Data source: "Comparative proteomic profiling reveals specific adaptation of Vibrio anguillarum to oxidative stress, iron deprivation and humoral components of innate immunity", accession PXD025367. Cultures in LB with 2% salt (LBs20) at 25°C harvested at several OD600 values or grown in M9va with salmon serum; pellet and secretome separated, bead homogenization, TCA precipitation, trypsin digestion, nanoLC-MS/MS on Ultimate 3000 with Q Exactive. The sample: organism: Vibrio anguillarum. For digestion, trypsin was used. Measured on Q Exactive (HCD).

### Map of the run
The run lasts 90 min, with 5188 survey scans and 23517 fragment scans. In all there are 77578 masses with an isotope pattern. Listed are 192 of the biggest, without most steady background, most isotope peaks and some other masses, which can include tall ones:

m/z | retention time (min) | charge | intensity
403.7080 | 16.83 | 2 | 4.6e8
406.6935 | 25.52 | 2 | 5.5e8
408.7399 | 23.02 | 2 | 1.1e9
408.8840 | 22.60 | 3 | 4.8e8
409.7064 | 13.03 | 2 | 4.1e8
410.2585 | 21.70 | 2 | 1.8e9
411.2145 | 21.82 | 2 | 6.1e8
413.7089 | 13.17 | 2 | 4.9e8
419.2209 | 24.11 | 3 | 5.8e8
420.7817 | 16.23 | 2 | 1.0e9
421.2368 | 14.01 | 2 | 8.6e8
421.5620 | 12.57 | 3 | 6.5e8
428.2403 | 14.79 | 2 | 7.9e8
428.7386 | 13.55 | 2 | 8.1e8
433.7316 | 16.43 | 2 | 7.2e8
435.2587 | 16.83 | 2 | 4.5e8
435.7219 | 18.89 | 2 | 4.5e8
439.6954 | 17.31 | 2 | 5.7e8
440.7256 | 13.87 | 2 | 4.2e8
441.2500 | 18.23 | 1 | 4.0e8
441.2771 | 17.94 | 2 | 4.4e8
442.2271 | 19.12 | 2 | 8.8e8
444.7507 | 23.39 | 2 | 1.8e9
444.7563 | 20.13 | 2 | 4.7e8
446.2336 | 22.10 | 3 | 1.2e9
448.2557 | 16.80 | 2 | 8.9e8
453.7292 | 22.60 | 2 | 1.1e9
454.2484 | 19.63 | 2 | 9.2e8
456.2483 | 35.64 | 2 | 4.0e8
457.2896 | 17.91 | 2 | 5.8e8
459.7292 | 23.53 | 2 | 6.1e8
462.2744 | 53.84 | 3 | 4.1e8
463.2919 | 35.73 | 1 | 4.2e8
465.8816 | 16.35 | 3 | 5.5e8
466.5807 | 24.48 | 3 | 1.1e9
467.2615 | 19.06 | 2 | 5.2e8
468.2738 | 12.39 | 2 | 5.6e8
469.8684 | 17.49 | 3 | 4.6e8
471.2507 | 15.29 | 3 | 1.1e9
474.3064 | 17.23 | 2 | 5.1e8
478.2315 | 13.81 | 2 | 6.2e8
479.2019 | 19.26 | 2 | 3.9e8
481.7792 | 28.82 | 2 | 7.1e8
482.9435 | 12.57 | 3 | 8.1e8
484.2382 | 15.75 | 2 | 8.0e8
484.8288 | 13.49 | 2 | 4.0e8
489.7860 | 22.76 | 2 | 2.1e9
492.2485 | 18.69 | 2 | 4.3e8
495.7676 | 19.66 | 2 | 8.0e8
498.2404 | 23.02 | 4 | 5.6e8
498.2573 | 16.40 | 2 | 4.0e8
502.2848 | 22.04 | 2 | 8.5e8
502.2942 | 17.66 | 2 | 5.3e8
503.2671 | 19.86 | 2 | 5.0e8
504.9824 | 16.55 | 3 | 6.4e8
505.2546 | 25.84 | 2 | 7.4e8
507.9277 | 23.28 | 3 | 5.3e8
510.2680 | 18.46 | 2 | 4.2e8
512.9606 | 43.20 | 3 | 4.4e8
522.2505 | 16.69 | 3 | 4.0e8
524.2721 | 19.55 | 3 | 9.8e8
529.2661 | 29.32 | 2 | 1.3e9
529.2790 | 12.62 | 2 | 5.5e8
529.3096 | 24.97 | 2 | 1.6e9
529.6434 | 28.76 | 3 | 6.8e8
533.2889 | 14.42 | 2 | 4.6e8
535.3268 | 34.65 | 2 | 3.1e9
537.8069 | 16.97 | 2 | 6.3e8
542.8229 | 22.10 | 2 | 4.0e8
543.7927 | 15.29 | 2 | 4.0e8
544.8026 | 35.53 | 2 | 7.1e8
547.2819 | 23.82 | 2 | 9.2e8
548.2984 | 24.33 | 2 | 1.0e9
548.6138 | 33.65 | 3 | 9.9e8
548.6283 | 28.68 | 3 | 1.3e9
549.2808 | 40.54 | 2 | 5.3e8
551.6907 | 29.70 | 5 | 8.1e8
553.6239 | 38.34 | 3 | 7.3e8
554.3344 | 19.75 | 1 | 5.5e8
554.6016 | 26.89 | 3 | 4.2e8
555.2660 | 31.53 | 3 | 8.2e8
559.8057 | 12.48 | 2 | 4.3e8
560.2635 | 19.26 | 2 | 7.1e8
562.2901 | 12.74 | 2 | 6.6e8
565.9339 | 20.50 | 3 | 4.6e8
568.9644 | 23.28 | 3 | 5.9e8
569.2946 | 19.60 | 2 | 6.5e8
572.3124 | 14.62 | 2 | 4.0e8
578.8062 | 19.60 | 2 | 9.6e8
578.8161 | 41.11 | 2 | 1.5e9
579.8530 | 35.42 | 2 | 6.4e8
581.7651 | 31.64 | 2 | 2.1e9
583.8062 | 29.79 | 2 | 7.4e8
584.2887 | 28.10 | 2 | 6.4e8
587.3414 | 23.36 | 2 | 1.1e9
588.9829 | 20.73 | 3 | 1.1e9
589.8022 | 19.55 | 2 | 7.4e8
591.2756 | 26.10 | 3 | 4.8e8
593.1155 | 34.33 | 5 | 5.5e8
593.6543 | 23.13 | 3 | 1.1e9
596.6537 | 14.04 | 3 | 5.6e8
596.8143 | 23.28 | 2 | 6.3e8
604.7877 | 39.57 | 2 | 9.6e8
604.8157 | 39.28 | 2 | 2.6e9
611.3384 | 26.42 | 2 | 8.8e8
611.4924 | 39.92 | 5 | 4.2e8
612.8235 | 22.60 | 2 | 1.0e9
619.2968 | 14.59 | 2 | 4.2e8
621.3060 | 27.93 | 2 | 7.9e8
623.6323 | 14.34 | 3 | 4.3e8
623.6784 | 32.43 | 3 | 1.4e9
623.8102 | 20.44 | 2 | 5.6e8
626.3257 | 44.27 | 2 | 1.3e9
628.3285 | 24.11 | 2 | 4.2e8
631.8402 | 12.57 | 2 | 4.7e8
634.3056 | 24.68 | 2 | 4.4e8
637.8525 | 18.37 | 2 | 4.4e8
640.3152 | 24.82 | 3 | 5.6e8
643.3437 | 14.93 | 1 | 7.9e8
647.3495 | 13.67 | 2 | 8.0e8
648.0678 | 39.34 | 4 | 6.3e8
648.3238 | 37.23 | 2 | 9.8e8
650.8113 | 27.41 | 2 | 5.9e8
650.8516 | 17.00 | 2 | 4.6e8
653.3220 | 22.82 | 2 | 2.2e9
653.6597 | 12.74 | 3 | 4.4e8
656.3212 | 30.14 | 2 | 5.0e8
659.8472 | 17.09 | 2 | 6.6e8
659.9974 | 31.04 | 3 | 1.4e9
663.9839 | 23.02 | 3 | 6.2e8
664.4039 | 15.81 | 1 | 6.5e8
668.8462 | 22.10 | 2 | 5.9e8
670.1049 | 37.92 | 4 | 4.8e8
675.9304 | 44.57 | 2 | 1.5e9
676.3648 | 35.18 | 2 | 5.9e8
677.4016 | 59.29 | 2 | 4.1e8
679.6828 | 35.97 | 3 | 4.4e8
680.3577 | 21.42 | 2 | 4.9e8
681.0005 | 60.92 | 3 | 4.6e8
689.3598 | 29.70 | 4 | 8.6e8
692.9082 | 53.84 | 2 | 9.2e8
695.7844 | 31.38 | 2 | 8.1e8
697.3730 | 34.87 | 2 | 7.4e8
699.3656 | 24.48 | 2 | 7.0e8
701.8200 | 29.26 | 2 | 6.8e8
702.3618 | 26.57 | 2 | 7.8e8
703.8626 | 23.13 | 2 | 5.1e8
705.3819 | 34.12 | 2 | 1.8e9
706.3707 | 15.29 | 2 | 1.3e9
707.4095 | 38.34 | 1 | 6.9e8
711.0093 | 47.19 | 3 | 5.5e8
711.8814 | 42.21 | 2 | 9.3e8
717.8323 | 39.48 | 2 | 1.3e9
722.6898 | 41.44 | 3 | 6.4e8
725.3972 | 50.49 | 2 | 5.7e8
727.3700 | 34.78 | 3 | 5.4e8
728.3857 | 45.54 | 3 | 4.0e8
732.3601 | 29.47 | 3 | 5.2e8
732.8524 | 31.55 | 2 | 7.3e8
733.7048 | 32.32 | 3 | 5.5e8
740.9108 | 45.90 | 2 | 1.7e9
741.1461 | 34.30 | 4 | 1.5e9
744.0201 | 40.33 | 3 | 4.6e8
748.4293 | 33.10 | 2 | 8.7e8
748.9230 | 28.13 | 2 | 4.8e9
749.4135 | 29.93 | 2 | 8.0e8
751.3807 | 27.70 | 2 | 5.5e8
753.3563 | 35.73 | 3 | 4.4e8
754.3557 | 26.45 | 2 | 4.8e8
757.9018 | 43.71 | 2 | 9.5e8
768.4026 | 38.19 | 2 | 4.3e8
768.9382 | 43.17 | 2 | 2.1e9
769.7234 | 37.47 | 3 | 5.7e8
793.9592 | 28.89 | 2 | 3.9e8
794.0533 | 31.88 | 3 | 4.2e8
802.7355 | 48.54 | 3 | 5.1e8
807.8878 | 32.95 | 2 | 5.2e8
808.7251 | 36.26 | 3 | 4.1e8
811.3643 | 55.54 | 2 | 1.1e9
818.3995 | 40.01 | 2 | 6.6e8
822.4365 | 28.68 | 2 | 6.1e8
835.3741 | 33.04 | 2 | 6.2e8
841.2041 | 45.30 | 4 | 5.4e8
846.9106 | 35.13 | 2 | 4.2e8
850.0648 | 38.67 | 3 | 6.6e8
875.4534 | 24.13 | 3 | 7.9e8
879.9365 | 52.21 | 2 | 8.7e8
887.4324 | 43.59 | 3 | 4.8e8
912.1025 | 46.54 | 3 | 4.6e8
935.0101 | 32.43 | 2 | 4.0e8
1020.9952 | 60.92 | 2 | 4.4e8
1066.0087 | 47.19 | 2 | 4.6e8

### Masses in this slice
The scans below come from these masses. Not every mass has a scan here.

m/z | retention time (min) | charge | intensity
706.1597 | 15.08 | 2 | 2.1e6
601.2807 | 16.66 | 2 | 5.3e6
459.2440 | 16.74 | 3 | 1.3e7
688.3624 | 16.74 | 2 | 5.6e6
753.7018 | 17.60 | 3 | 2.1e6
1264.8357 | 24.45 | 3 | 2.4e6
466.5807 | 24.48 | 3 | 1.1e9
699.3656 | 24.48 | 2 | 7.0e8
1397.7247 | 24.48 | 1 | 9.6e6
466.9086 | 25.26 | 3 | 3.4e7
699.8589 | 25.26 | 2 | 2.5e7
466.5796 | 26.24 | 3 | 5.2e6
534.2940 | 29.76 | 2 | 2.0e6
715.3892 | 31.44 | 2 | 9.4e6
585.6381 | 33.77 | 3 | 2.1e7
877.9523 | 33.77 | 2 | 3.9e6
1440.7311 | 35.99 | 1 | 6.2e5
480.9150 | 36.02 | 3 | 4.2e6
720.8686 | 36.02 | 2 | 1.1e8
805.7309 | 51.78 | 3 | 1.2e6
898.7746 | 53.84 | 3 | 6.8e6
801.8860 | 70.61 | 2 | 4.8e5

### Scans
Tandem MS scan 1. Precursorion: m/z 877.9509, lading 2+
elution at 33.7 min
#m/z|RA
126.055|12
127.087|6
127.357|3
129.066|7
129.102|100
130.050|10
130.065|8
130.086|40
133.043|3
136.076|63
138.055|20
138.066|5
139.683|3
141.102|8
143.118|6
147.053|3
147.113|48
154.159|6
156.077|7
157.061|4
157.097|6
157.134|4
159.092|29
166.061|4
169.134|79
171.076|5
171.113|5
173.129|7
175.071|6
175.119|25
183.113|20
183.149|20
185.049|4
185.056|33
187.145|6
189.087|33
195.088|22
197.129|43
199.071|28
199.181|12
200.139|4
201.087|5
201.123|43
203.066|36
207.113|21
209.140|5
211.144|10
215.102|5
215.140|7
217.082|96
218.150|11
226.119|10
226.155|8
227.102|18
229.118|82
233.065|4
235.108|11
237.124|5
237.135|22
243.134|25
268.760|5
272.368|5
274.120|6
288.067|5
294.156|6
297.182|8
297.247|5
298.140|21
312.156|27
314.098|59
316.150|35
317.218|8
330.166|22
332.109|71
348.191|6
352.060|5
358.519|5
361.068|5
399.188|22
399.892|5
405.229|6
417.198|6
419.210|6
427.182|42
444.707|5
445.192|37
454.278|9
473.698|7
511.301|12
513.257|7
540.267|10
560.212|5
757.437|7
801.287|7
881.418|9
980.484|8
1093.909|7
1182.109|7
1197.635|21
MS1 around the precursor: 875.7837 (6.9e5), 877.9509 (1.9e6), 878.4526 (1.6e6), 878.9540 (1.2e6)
Sequence: IDSELPVDEVFGHVAK
Reliability: 0.99
Marked peaks: 129.102 [y1-18], 130.086 [y1-17], 147.113 [y1], 200.139 [y2-18], 201.123 [a2], 218.150 [y2], 229.118 [b2], 294.156 [int GHV], 298.140 [b3-18], 312.156 [int PVD], 314.098 [int DSE-18], 316.150 [b3], 317.218 [y3], 330.166 [int SEL], 332.109 [int DSE], 417.198 [a4], 427.182 [b4-18], 445.192 [b4], 454.278 [y4], 511.301 [y5], 540.267 [b5-18], 757.437 [y7], 1197.635 [y11]

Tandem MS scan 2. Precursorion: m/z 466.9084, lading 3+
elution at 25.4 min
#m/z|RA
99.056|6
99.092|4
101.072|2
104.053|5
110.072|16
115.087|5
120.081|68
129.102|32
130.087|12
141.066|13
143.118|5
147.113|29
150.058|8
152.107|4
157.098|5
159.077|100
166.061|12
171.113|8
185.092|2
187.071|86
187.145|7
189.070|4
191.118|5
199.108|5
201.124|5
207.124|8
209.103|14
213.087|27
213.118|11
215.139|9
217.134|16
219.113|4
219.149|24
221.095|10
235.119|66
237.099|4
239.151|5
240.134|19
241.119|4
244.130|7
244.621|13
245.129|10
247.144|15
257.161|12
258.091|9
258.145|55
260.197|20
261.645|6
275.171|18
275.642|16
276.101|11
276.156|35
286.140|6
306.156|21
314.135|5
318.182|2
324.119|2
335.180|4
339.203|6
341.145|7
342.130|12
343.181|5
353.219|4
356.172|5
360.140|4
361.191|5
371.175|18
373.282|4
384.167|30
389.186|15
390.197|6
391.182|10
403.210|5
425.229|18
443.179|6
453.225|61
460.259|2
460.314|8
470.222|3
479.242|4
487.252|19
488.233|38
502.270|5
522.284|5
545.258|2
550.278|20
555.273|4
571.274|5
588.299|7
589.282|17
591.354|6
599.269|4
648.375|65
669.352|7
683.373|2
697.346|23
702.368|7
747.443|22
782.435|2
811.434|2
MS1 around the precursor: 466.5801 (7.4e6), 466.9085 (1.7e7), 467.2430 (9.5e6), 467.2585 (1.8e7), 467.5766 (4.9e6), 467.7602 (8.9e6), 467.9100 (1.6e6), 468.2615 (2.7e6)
Sequence: PHAFPFLTPDQ[+0.9840]K
Reliability: 0.80
Marked peaks: 110.072 [imm(H)], 120.081 [imm(F)], 129.102 [y1-18], 130.087 [y1-17], 147.113 [y1], 207.124 [a2], 235.119 [b2], 244.621 [y4^2+], 258.145 [y2-18], 275.642 [b5^2+], 276.156 [y2], 286.140 [y5-18^2+], 306.156 [b3], 314.135 [int TPD], 342.130 [int PDQ[+0.9840]], 356.172 [int HAF], 391.182 [y3], 425.229 [a4], 443.179 [int TPDQ[+0.9840]], 453.225 [b4], 470.222 [y4-18], 488.233 [y4], 522.284 [a5], 550.278 [b5], 571.274 [y5-18], 589.282 [y5], 669.352 [a6], 697.346 [b6], 702.368 [y6]

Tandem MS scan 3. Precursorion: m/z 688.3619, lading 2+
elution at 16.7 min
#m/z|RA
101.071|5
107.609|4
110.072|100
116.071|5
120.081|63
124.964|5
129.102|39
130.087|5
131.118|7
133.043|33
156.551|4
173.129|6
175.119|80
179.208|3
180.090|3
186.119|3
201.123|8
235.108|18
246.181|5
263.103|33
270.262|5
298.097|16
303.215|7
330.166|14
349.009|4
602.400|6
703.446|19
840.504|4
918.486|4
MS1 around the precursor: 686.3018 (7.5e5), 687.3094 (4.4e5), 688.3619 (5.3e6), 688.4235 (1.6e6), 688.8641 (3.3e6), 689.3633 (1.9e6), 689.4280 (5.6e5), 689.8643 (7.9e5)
Sequence: FDIC[+57.0215]HTSVLKR
Reliability: 0.99
Marked peaks: 110.072 [imm(H)], 120.081 [imm(F)], 133.043 [imm(C(cam))], 175.119 [y1], 235.108 [a2], 263.103 [b2], 298.097 [int C[+57.0215]H], 303.215 [y2], 602.400 [y5], 703.446 [y6], 840.504 [y7]

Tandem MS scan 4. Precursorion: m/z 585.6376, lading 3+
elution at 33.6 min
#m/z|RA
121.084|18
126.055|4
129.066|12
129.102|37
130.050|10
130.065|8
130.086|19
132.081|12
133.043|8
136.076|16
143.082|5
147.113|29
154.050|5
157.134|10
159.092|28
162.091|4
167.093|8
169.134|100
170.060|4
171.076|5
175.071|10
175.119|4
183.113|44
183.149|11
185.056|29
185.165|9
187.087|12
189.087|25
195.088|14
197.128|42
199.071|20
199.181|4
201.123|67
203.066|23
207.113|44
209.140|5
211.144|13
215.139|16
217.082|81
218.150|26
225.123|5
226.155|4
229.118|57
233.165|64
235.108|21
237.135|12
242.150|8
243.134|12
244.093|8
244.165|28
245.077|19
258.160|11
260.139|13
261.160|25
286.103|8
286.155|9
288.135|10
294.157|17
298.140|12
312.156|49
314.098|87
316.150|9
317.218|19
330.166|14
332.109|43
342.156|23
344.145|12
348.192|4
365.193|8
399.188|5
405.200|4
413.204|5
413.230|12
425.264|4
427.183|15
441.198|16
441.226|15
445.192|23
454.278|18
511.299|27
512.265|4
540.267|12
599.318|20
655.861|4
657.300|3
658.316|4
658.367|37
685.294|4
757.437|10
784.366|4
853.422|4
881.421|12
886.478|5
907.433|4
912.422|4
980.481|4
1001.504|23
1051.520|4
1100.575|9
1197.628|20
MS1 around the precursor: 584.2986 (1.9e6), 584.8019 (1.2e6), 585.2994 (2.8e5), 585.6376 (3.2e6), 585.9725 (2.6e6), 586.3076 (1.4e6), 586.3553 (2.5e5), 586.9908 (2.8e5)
The same neutral mass as scan 1, at another charge and at about the same time. Shared peaks include that scan's b4, y1, y2, y3, y4, y5, y7 and y11.
Sequence: IDSELPVDEVFGHVAK
Reliability: 0.99
Marked peaks: 129.102 [y1-18], 130.086 [y1-17], 147.113 [y1], 201.123 [a2], 218.150 [y2], 229.118 [b2], 294.157 [int GHV], 298.140 [b3-18], 312.156 [int PVD], 314.098 [int DSE-18], 316.150 [b3], 317.218 [y3], 330.166 [int SEL], 332.109 [int DSE], 342.156 [int FGH], 344.145 [int VDE], 365.193 [int GHVA], 427.183 [b4-18], 441.198 [int PVDE], 441.226 [int VFGH], 445.192 [b4], 454.278 [y4], 511.299 [y5], 540.267 [b5-18], 599.318 [y11^2+], 655.861 [y12^2+], 658.367 [y6], 757.437 [y7], 886.478 [y8], 1001.504 [y9], 1100.575 [y10], 1197.628 [y11]

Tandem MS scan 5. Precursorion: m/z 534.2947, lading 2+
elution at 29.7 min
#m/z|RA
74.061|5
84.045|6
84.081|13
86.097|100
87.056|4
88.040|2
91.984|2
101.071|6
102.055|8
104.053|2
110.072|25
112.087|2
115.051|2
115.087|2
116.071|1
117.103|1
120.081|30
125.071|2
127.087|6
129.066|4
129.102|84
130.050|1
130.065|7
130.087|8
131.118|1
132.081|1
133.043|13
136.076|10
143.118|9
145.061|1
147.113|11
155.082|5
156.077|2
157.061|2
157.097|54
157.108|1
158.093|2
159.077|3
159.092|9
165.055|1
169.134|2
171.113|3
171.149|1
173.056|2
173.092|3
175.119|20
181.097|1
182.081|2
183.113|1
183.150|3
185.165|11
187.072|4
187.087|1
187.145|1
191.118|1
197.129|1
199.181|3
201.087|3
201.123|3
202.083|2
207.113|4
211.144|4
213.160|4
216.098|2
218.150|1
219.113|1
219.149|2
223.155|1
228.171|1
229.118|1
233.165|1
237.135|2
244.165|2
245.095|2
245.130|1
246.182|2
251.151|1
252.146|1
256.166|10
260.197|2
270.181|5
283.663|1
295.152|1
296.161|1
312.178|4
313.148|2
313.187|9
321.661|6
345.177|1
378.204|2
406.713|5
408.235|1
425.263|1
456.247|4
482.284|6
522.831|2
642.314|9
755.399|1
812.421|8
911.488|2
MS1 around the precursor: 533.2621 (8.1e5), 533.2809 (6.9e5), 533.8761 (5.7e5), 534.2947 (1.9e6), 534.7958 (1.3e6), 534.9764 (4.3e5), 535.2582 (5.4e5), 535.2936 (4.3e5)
Sequence: [+43.0058]-IVGLC[+57.0215]GLHR
Reliability: 0.90
Marked peaks: 86.097 [imm(L/I)], 110.072 [imm(H)], 112.087 [imm(R-17)], 129.102 [a1], 133.043 [imm(C(cam))], 143.118 [int GL-28], 157.097 [b1], 157.108 [y1-18], 158.093 [y1-17], 171.113 [int GL], 175.119 [y1], 223.155 [int LH-28], 228.171 [a2], 251.151 [int LH], 256.166 [b2], 270.181 [int VGL], 295.152 [y2-17], 312.178 [y2], 313.148 [y5-17^2+], 313.187 [b3], 321.661 [y5^2+], 378.204 [y6^2+], 406.713 [y7^2+], 408.235 [y3-17], 425.263 [y3], 456.247 [y8^2+], 482.284 [y4], 642.314 [y5], 755.399 [y6], 812.421 [y7], 911.488 [y8]

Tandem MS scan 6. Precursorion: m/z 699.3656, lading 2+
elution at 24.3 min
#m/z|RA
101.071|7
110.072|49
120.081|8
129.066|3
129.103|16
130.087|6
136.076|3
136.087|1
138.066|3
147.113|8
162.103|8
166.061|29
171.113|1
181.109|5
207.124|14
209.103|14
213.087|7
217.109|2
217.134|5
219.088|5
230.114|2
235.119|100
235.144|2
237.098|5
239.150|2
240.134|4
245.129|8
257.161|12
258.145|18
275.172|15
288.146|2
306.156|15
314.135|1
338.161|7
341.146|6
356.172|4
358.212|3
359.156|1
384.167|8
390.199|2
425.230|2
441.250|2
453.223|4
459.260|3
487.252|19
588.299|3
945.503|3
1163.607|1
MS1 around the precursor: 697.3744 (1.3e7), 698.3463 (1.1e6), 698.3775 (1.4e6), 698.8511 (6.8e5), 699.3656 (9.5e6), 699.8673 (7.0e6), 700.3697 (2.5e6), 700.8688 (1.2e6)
Sequence: PHAFPFLTPDQK
Reliability: 0.99
Marked peaks: 101.071 [imm(Q)], 110.072 [imm(H)], 120.081 [imm(F)], 129.103 [y1-18], 130.087 [y1-17], 147.113 [y1], 181.109 [int HA-28], 207.124 [a2], 209.103 [int HA], 213.087 [int PD], 217.109 [b2-18], 217.134 [int FP-28], 235.119 [b2], 245.129 [int FP], 257.161 [y2-18], 258.145 [y2-17], 275.172 [y2], 288.146 [b3-18], 306.156 [b3], 314.135 [int TPD], 341.146 [int PDQ], 356.172 [int HAF], 358.212 [int PFL], 390.199 [y3], 425.230 [a4], 453.223 [b4], 459.260 [int PFLT], 487.252 [y4], 588.299 [y5], 945.503 [y8], 1163.607 [y10]

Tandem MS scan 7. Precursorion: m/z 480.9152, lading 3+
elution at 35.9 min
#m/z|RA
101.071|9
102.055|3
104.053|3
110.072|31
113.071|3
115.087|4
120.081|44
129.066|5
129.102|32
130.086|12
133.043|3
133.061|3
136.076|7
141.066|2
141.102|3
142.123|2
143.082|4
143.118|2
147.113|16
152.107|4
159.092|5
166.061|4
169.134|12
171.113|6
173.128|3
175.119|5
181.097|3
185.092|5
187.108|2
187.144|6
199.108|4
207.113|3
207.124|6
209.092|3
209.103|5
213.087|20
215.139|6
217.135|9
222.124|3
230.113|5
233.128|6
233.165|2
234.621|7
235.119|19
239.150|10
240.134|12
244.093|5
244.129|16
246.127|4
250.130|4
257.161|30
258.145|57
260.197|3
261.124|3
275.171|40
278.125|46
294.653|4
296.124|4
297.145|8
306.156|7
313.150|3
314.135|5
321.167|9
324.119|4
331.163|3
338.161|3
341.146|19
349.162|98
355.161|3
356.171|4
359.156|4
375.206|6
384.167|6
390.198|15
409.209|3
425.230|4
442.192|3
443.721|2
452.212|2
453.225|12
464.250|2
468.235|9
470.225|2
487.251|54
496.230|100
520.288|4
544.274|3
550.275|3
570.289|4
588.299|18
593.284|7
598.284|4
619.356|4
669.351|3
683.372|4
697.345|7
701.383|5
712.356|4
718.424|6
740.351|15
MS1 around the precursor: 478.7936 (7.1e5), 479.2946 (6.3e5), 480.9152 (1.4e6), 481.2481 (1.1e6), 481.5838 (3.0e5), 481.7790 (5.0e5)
Compared with scan 6, the neutral mass is about 43.01 Da heavier. Shared peaks include scan 6's y1, y2, y3, y4 and y5. Moved by the same mass: scan 6's b2 to 278.125, b3 to 349.162, b4 to 496.230.
Sequence: [+43.0058]-PHAFPFLTPDQK
Reliability: 0.90
Marked peaks: 101.071 [imm(Q)], 110.072 [imm(H)], 113.071 [a1], 120.081 [imm(F)], 129.102 [y1-18], 130.086 [y1-17], 141.066 [b1], 147.113 [y1], 171.113 [int TP-28], 181.097 [int TP-18], 185.092 [int PD-28], 187.144 [int LT-28], 199.108 [int TP], 209.103 [int HA], 213.087 [int PD], 215.139 [int LT], 244.093 [int DQ], 244.129 [y4^2+], 250.130 [a2], 257.161 [y2-18], 258.145 [y2-17], 275.171 [y2], 278.125 [b2], 294.653 [y5^2+], 296.124 [int TPD-18], 297.145 [b5^2+], 314.135 [int TPD], 321.167 [a3], 341.146 [int PDQ], 349.162 [b3], 356.171 [int HAF], 390.198 [y3], 442.192 [int TPDQ], 453.225 [int HAFP], 464.250 [y8-18^2+], 468.235 [a4], 470.225 [y4-17], 487.251 [y4], 496.230 [b4], 570.289 [y5-18], 588.299 [y5], 593.284 [b5], 683.372 [y6-18], 701.383 [y6], 712.356 [a6], 740.351 [b6]

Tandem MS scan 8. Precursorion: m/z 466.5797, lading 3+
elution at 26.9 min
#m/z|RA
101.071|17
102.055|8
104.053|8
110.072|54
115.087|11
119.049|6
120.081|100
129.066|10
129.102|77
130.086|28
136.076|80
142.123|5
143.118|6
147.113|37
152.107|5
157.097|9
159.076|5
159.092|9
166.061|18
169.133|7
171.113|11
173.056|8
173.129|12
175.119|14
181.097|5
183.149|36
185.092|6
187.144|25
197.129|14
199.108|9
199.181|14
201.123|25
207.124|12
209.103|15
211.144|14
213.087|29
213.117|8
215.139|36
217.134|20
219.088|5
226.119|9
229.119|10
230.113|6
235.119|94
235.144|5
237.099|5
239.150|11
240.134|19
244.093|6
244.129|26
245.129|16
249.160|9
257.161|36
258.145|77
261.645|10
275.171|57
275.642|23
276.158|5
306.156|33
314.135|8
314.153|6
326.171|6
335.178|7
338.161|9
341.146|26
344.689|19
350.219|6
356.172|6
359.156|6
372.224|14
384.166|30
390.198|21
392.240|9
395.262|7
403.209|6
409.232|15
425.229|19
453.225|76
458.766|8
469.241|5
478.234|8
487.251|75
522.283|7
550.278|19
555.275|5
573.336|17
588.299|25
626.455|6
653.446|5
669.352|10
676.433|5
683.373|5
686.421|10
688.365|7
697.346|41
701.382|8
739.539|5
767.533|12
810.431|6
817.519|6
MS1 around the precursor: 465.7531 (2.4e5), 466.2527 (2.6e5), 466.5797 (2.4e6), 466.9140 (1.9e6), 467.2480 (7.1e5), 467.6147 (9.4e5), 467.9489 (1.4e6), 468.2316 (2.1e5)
The same neutral mass as scan 6, at another charge, but 3 min later. Shared peaks include scan 6's b2, b3, b4, y1, y2, y3, y4 and y5.
Sequence: PHAFPFLTPDQK
Reliability: 0.99
Marked peaks: 101.071 [imm(Q)], 110.072 [imm(H)], 120.081 [imm(F)], 129.102 [y1-18], 130.086 [y1-17], 147.113 [y1], 171.113 [int TP-28], 181.097 [int TP-18], 185.092 [int PD-28], 187.144 [int LT-28], 197.129 [int LT-18], 199.108 [int TP], 207.124 [a2], 209.103 [int HA], 213.087 [int PD], 215.139 [int LT], 217.134 [int FP-28], 235.119 [b2], 244.093 [int DQ], 244.129 [y4^2+], 245.129 [int FP], 257.161 [y2-18], 258.145 [y2-17], 275.171 [y2], 275.642 [b5^2+], 306.156 [b3], 314.135 [int TPD], 341.146 [int PDQ], 356.172 [int HAF], 390.198 [y3], 425.229 [a4], 453.225 [b4], 469.241 [y4-18], 487.251 [y4], 522.283 [a5], 550.278 [b5], 588.299 [y5], 669.352 [a6], 683.373 [y6-18], 697.346 [b6], 701.382 [y6], 810.431 [b7]

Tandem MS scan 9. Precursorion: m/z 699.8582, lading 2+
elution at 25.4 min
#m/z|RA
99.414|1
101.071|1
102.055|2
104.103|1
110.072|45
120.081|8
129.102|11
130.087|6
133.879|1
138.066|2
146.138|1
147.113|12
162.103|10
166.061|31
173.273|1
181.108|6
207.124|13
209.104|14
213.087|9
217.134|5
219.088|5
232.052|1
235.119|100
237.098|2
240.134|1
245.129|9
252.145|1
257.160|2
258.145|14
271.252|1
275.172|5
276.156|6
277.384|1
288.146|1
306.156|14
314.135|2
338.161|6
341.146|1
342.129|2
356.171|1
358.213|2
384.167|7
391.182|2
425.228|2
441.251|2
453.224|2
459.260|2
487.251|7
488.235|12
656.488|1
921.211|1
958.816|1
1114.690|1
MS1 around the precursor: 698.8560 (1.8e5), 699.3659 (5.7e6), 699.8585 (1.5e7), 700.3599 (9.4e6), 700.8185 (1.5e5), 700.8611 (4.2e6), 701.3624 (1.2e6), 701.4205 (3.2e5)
Relative to scan 8, this peptide measures about 0.98 Da heavier. The peaks in common include that scan's b2, b3, b4 and y1. Moved by the same mass: that scan's y2 to 276.156, y3 to 391.182, y4 to 488.235.
Sequence: PHAFPFLTPDQ[+0.9840]K
Reliability: 0.85
Marked peaks: 110.072 [imm(H)], 120.081 [imm(F)], 129.102 [y1-18], 130.087 [y1-17], 147.113 [y1], 181.108 [int HA-28], 207.124 [a2], 209.104 [int HA], 213.087 [int PD], 217.134 [int FP-28], 235.119 [b2], 245.129 [int FP], 258.145 [y2-18], 276.156 [y2], 288.146 [b3-18], 306.156 [b3], 314.135 [int TPD], 342.129 [int PDQ[+0.9840]], 356.171 [int HAF], 358.213 [int PFL], 391.182 [y3], 425.228 [a4], 453.224 [b4], 459.260 [int PFLT], 488.235 [y4]

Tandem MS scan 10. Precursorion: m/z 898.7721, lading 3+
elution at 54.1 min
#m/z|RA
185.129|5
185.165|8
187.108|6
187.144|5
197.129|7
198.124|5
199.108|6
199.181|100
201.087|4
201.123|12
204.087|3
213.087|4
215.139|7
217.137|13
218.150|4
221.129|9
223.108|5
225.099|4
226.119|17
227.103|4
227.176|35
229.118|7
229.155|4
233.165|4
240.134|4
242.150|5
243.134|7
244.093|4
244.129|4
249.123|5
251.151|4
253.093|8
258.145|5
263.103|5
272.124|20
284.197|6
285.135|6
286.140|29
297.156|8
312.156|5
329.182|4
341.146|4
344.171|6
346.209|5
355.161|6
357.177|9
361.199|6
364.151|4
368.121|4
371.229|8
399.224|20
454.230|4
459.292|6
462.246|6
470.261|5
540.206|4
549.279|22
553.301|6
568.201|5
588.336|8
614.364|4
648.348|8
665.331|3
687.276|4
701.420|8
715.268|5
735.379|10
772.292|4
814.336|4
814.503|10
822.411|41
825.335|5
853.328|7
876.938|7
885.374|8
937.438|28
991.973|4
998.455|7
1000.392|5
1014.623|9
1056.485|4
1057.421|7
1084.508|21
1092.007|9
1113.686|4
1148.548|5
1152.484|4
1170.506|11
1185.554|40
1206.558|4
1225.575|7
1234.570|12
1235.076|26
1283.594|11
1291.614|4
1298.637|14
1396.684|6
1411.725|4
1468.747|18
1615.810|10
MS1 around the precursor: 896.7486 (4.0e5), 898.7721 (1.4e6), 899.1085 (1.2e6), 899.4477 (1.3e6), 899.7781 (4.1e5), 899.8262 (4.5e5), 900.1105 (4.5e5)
Sequence: ILGDLAEDDHFGLITFDSSVSTWR
Reliability: 0.99
Marked peaks: 185.129 [int LA], 187.108 [int SV], 187.144 [int IT-28], 197.129 [int IT-18], 199.181 [a2], 201.087 [int AE], 201.123 [int DL-28], 215.139 [int IT], 221.129 [int TF-28], 225.099 [int DH-28], 227.176 [b2], 229.118 [int DL], 249.123 [int TF], 253.093 [int DH], 263.103 [int FD], 284.197 [b3], 285.135 [int HF], 286.140 [int LGD], 344.171 [y2-17], 357.177 [int GDLA], 361.199 [y2], 364.151 [int TFD], 368.121 [int DDH], 371.229 [a4], 399.224 [b4], 462.246 [y3], 549.279 [y4], 648.348 [y5], 735.379 [y6], 822.411 [y7], 876.938 [y15^2+], 937.438 [y8], 991.973 [y17^2+], 1056.485 [y18^2+], 1084.508 [y9], 1092.007 [y19^2+], 1148.548 [y20^2+], 1185.554 [y10], 1225.575 [y22-18^2+], 1234.570 [y22^2+], 1235.076 [y22^2+ isotope], 1283.594 [b12], 1298.637 [y11], 1396.684 [b13], 1411.725 [y12], 1468.747 [y13], 1615.810 [y14]

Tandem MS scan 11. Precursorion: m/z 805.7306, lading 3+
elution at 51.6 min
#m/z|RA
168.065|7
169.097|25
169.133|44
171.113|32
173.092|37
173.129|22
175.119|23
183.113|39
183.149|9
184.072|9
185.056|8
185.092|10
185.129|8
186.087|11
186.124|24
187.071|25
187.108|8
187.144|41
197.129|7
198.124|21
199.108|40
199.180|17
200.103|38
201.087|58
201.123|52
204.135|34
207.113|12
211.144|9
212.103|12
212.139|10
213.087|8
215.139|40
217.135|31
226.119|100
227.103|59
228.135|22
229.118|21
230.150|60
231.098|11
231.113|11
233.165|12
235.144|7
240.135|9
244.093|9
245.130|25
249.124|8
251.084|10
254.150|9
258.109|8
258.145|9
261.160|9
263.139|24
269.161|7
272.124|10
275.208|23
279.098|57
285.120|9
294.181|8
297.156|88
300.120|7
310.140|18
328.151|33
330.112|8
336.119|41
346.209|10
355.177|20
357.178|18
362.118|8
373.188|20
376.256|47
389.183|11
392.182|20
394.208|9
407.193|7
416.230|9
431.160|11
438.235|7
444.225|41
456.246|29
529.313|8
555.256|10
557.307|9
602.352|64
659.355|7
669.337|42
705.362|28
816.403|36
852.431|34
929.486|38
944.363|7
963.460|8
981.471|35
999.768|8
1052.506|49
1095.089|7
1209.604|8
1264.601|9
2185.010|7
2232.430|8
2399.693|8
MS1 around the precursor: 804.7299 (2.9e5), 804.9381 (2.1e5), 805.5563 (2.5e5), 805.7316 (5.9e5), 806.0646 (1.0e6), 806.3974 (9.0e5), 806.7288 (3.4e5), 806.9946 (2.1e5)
Sequence: FPQPAQFIYDGVAEFCPETKK
Reliability: 0.99
Marked peaks: 217.135 [a2], 228.135 [int GVA], 245.130 [b2], 272.124 [int DGV], 275.208 [y2], 297.156 [int QPA], 310.140 [int PET-18], 328.151 [int PET], 330.112 [int CPE], 336.119 [int YDG], 355.177 [b3-18], 357.178 [int GVAE], 373.188 [b3], 376.256 [y3], 392.182 [int IYD], 394.208 [int PQPA], 431.160 [int CPET], 444.225 [int PAQF], 456.246 [int PETK], 557.307 [int PAQFI], 602.352 [y5], 669.337 [b6], 705.362 [y6], 816.403 [b7], 852.431 [y7], 929.486 [b8], 963.460 [y8-18], 981.471 [y8], 1052.506 [y9], 1264.601 [b11]

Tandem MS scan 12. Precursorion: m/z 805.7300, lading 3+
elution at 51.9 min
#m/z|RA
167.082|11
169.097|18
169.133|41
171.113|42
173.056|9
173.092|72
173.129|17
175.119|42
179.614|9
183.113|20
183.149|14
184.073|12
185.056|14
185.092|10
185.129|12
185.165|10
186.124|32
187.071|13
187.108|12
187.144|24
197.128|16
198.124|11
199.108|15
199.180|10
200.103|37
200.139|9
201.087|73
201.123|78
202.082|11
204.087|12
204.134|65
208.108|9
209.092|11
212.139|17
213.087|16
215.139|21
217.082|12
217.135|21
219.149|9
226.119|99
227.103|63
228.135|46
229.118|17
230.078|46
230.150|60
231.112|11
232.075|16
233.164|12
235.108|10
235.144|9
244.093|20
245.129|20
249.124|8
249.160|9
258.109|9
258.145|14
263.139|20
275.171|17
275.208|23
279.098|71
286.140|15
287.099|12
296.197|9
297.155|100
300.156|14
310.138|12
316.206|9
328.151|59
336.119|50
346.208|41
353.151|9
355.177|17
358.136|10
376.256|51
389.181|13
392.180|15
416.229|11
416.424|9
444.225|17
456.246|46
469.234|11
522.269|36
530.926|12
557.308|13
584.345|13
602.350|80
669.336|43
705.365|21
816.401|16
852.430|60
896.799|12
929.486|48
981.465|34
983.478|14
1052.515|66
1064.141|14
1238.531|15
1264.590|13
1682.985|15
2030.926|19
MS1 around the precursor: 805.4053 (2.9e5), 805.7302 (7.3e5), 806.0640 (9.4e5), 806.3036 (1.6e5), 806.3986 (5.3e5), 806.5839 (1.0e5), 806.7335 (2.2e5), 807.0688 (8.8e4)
Same precursor as scan 11 and at about the same time. Recurring here: that scan's b11, y2, y3, y5, y6, y7, y8 and y9.
Sequence: FPQPAQFIYDGVAEFCPETKK
Reliability: 0.99
Marked peaks: 217.135 [a2], 228.135 [int GVA], 245.129 [b2], 275.208 [y2], 297.155 [int QPA], 300.156 [int VAE], 310.138 [int PET-18], 328.151 [int PET], 336.119 [int YDG], 355.177 [b3-18], 376.256 [y3], 392.180 [int IYD], 444.225 [int PAQF], 456.246 [int PETK], 522.269 [int PQPAQ], 557.308 [int PAQFI], 584.345 [y5-18], 602.350 [y5], 669.336 [b6], 705.365 [y6], 816.401 [b7], 852.430 [y7], 929.486 [b8], 981.465 [y8], 1052.515 [y9], 1264.590 [b11]

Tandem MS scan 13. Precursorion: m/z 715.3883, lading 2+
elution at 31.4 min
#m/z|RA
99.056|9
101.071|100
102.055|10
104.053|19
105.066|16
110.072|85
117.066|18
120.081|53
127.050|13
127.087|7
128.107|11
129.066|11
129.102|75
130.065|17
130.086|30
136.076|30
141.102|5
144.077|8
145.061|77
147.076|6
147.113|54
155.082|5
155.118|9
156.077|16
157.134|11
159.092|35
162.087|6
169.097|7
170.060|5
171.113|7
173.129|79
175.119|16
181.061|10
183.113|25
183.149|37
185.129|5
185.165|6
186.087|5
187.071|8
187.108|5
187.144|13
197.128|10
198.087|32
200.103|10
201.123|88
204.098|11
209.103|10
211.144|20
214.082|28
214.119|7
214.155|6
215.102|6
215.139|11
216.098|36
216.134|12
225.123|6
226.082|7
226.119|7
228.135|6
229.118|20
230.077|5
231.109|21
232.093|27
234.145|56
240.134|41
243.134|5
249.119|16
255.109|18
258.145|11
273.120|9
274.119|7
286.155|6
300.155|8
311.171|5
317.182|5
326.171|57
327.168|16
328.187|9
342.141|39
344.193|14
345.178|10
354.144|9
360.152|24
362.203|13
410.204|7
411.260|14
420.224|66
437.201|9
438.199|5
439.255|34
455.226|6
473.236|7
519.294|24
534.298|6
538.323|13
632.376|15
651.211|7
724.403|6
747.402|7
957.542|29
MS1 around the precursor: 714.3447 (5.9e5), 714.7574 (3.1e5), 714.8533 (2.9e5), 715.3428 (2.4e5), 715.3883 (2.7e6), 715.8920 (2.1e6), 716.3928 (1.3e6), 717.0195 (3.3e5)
Sequence: LSGSQPIDIVWSK
Reliability: 0.99
Marked peaks: 101.071 [imm(Q)], 129.102 [y1-18], 130.086 [y1-17], 147.113 [y1], 159.092 [imm(W)], 173.129 [a2], 183.113 [b2-18], 201.123 [b2], 214.082 [int SGS-18], 216.134 [y2-18], 232.093 [int SGS], 234.145 [y2], 240.134 [b3-18], 255.109 [int GSQ-18], 258.145 [b3], 273.120 [int GSQ], 317.182 [a4], 326.171 [int PID], 327.168 [b4-18], 328.187 [int DIV], 345.178 [b4], 360.152 [int SGSQ], 420.224 [y3], 439.255 [int PIDI], 455.226 [b5-18], 473.236 [b5], 519.294 [y4], 534.298 [y9-18^2+], 538.323 [int PIDIV], 632.376 [y5], 724.403 [int PIDIVW], 747.402 [y6], 957.542 [y8]

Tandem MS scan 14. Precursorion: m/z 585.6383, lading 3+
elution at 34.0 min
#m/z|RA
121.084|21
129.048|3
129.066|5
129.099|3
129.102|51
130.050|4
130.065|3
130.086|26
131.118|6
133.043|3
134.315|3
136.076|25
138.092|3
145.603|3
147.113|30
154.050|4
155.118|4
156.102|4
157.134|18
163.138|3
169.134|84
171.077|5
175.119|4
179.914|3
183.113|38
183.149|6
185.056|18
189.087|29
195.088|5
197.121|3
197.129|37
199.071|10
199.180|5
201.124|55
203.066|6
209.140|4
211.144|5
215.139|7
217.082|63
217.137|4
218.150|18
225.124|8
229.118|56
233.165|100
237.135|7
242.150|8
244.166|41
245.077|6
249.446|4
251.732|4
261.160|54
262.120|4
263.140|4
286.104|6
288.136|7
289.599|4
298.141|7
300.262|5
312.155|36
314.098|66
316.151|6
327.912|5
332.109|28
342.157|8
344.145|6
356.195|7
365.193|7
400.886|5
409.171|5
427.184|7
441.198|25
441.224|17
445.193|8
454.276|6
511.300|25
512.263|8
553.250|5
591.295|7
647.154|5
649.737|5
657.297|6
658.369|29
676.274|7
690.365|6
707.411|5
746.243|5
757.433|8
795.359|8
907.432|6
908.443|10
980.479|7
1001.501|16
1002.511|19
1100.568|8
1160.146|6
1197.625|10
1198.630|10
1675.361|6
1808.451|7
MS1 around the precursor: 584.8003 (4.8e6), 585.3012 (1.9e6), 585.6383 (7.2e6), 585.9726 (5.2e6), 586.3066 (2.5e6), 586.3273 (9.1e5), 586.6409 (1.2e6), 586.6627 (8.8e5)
The same precursor as scan 4 and at about the same time. Shared peaks include scan 4's y2, y4, y5, y6, y7, y9, y10 and y11.
Sequence: IDSELPVDEVFGHVAK
Reliability: 0.99
Marked peaks: 129.102 [y1-18], 130.086 [y1-17], 147.113 [y1], 201.124 [a2], 218.150 [y2], 229.118 [b2], 298.141 [b3-18], 312.155 [int PVD], 314.098 [int DSE-18], 316.151 [b3], 332.109 [int DSE], 342.157 [int FGH], 344.145 [int VDE], 365.193 [int GHVA], 427.184 [b4-18], 441.198 [int PVDE], 441.224 [int VFGH], 445.193 [b4], 454.276 [y4], 511.300 [y5], 658.369 [y6], 757.433 [y7], 1001.501 [y9], 1002.511 [y9 isotope], 1100.568 [y10], 1197.625 [y11], 1198.630 [y11 isotope]

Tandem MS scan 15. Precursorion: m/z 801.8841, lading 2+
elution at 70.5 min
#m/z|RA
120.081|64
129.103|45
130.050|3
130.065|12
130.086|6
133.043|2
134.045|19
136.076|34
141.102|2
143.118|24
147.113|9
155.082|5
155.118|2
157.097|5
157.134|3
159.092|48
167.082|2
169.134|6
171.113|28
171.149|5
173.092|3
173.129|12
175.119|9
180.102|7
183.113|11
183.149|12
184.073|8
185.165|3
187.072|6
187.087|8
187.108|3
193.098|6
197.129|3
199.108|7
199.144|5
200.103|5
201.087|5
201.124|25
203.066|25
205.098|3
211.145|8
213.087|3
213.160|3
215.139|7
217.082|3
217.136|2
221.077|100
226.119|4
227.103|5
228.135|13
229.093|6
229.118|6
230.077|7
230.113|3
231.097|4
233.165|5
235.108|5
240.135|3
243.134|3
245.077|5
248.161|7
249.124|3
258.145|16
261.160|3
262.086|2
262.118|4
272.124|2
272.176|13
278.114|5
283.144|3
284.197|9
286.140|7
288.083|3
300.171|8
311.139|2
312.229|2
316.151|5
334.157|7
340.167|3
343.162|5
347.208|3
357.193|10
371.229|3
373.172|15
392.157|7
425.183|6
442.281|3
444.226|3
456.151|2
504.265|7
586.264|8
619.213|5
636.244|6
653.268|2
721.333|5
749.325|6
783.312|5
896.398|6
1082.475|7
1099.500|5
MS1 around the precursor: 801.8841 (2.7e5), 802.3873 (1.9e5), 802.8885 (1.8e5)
Sequence: IGGFNNYFWIGLSD
Reliability: 0.80
Marked peaks: 120.081 [imm(F)], 134.045 [y1], 136.076 [imm(Y)], 143.118 [a2], 159.092 [imm(W)], 171.113 [b2], 173.129 [int LS-28], 183.113 [int LS-18], 201.124 [int LS], 203.066 [y2-18], 205.098 [int GF], 221.077 [y2], 228.135 [b3], 229.093 [int NN], 240.135 [int GLS-18], 258.145 [int GLS], 262.118 [int FN], 272.176 [int WI-28], 278.114 [int NY], 283.144 [int YF-28], 284.197 [int IGL], 300.171 [int WI], 311.139 [int YF], 316.151 [y3-18], 334.157 [y3], 357.193 [b4-18], 371.229 [int IGLS], 373.172 [y4-18], 392.157 [int NNY], 425.183 [int NYF], 504.265 [y5], 586.264 [b6-17], 749.325 [b7-17], 896.398 [b8-17], 1082.475 [b9-17], 1099.500 [b9]

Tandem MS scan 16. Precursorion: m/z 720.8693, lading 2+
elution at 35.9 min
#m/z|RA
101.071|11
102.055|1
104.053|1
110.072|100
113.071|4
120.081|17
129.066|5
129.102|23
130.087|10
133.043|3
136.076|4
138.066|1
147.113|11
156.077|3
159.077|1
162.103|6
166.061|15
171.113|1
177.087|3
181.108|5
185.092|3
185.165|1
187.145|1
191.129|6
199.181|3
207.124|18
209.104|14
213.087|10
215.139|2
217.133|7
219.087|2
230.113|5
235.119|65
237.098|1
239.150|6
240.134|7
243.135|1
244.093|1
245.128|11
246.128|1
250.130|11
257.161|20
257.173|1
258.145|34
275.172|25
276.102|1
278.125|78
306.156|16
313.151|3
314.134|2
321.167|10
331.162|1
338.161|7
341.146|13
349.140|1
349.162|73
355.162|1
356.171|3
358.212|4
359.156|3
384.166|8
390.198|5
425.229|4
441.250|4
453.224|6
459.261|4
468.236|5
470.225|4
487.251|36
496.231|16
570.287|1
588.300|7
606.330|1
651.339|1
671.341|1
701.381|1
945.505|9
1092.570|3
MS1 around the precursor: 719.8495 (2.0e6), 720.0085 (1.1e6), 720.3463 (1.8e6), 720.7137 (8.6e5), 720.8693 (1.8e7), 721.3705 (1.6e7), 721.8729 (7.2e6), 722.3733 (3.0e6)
The same neutral mass as scan 7, at another charge and at about the same time. Shared peaks include that scan's b3, b4, y1, y2, y3, y4, y5 and y6.
Sequence: [+43.0058]-PHAFPFLTPDQK
Reliability: 0.85
Marked peaks: 101.071 [imm(Q)], 110.072 [imm(H)], 113.071 [a1], 120.081 [imm(F)], 129.102 [y1-18], 130.087 [y1-17], 147.113 [y1], 181.108 [int HA-28], 185.092 [int PD-28], 187.145 [int LT-28], 209.104 [int HA], 213.087 [int PD], 215.139 [int LT], 217.133 [int FP-28], 244.093 [int DQ], 245.128 [int FP], 250.130 [a2], 257.161 [y2-18], 258.145 [y2-17], 275.172 [y2], 278.125 [b2], 314.134 [int TPD], 321.167 [a3], 341.146 [int PDQ], 349.162 [b3], 356.171 [int HAF], 358.212 [int PFL], 390.198 [y3], 453.224 [int HAFP], 459.261 [int PFLT], 468.236 [a4], 470.225 [y4-17], 487.251 [y4], 496.231 [b4], 570.287 [y5-18], 588.300 [y5], 671.341 [int PFLTPD], 701.381 [y6], 945.505 [y8], 1092.570 [y9]

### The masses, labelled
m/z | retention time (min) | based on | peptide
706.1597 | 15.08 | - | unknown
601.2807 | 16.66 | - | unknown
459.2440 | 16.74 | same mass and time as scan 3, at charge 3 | FDIC[+57.0215]HTSVLKR
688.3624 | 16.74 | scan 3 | FDIC[+57.0215]HTSVLKR
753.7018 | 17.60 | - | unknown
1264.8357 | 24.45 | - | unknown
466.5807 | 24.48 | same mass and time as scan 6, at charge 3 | PHAFPFLTPDQK
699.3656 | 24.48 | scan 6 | PHAFPFLTPDQK
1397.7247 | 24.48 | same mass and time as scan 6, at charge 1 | PHAFPFLTPDQK
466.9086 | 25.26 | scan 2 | PHAFPFLTPDQ[+0.9840]K (uncertain)
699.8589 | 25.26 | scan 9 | PHAFPFLTPDQ[+0.9840]K
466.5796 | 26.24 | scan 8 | PHAFPFLTPDQK
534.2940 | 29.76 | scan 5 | [+43.0058]-IVGLC[+57.0215]GLHR
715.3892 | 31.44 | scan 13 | LSGSQPIDIVWSK
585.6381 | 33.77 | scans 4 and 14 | IDSELPVDEVFGHVAK
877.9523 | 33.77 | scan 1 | IDSELPVDEVFGHVAK
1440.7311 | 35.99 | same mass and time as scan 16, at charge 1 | [+43.0058]-PHAFPFLTPDQK
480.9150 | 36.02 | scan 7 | [+43.0058]-PHAFPFLTPDQK
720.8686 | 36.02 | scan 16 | [+43.0058]-PHAFPFLTPDQK
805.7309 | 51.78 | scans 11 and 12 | FPQPAQFIYDGVAEFCPETKK
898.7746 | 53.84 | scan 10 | ILGDLAEDDHFGLITFDSSVSTWR
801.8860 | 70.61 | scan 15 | IGGFNNYFWIGLSD (uncertain)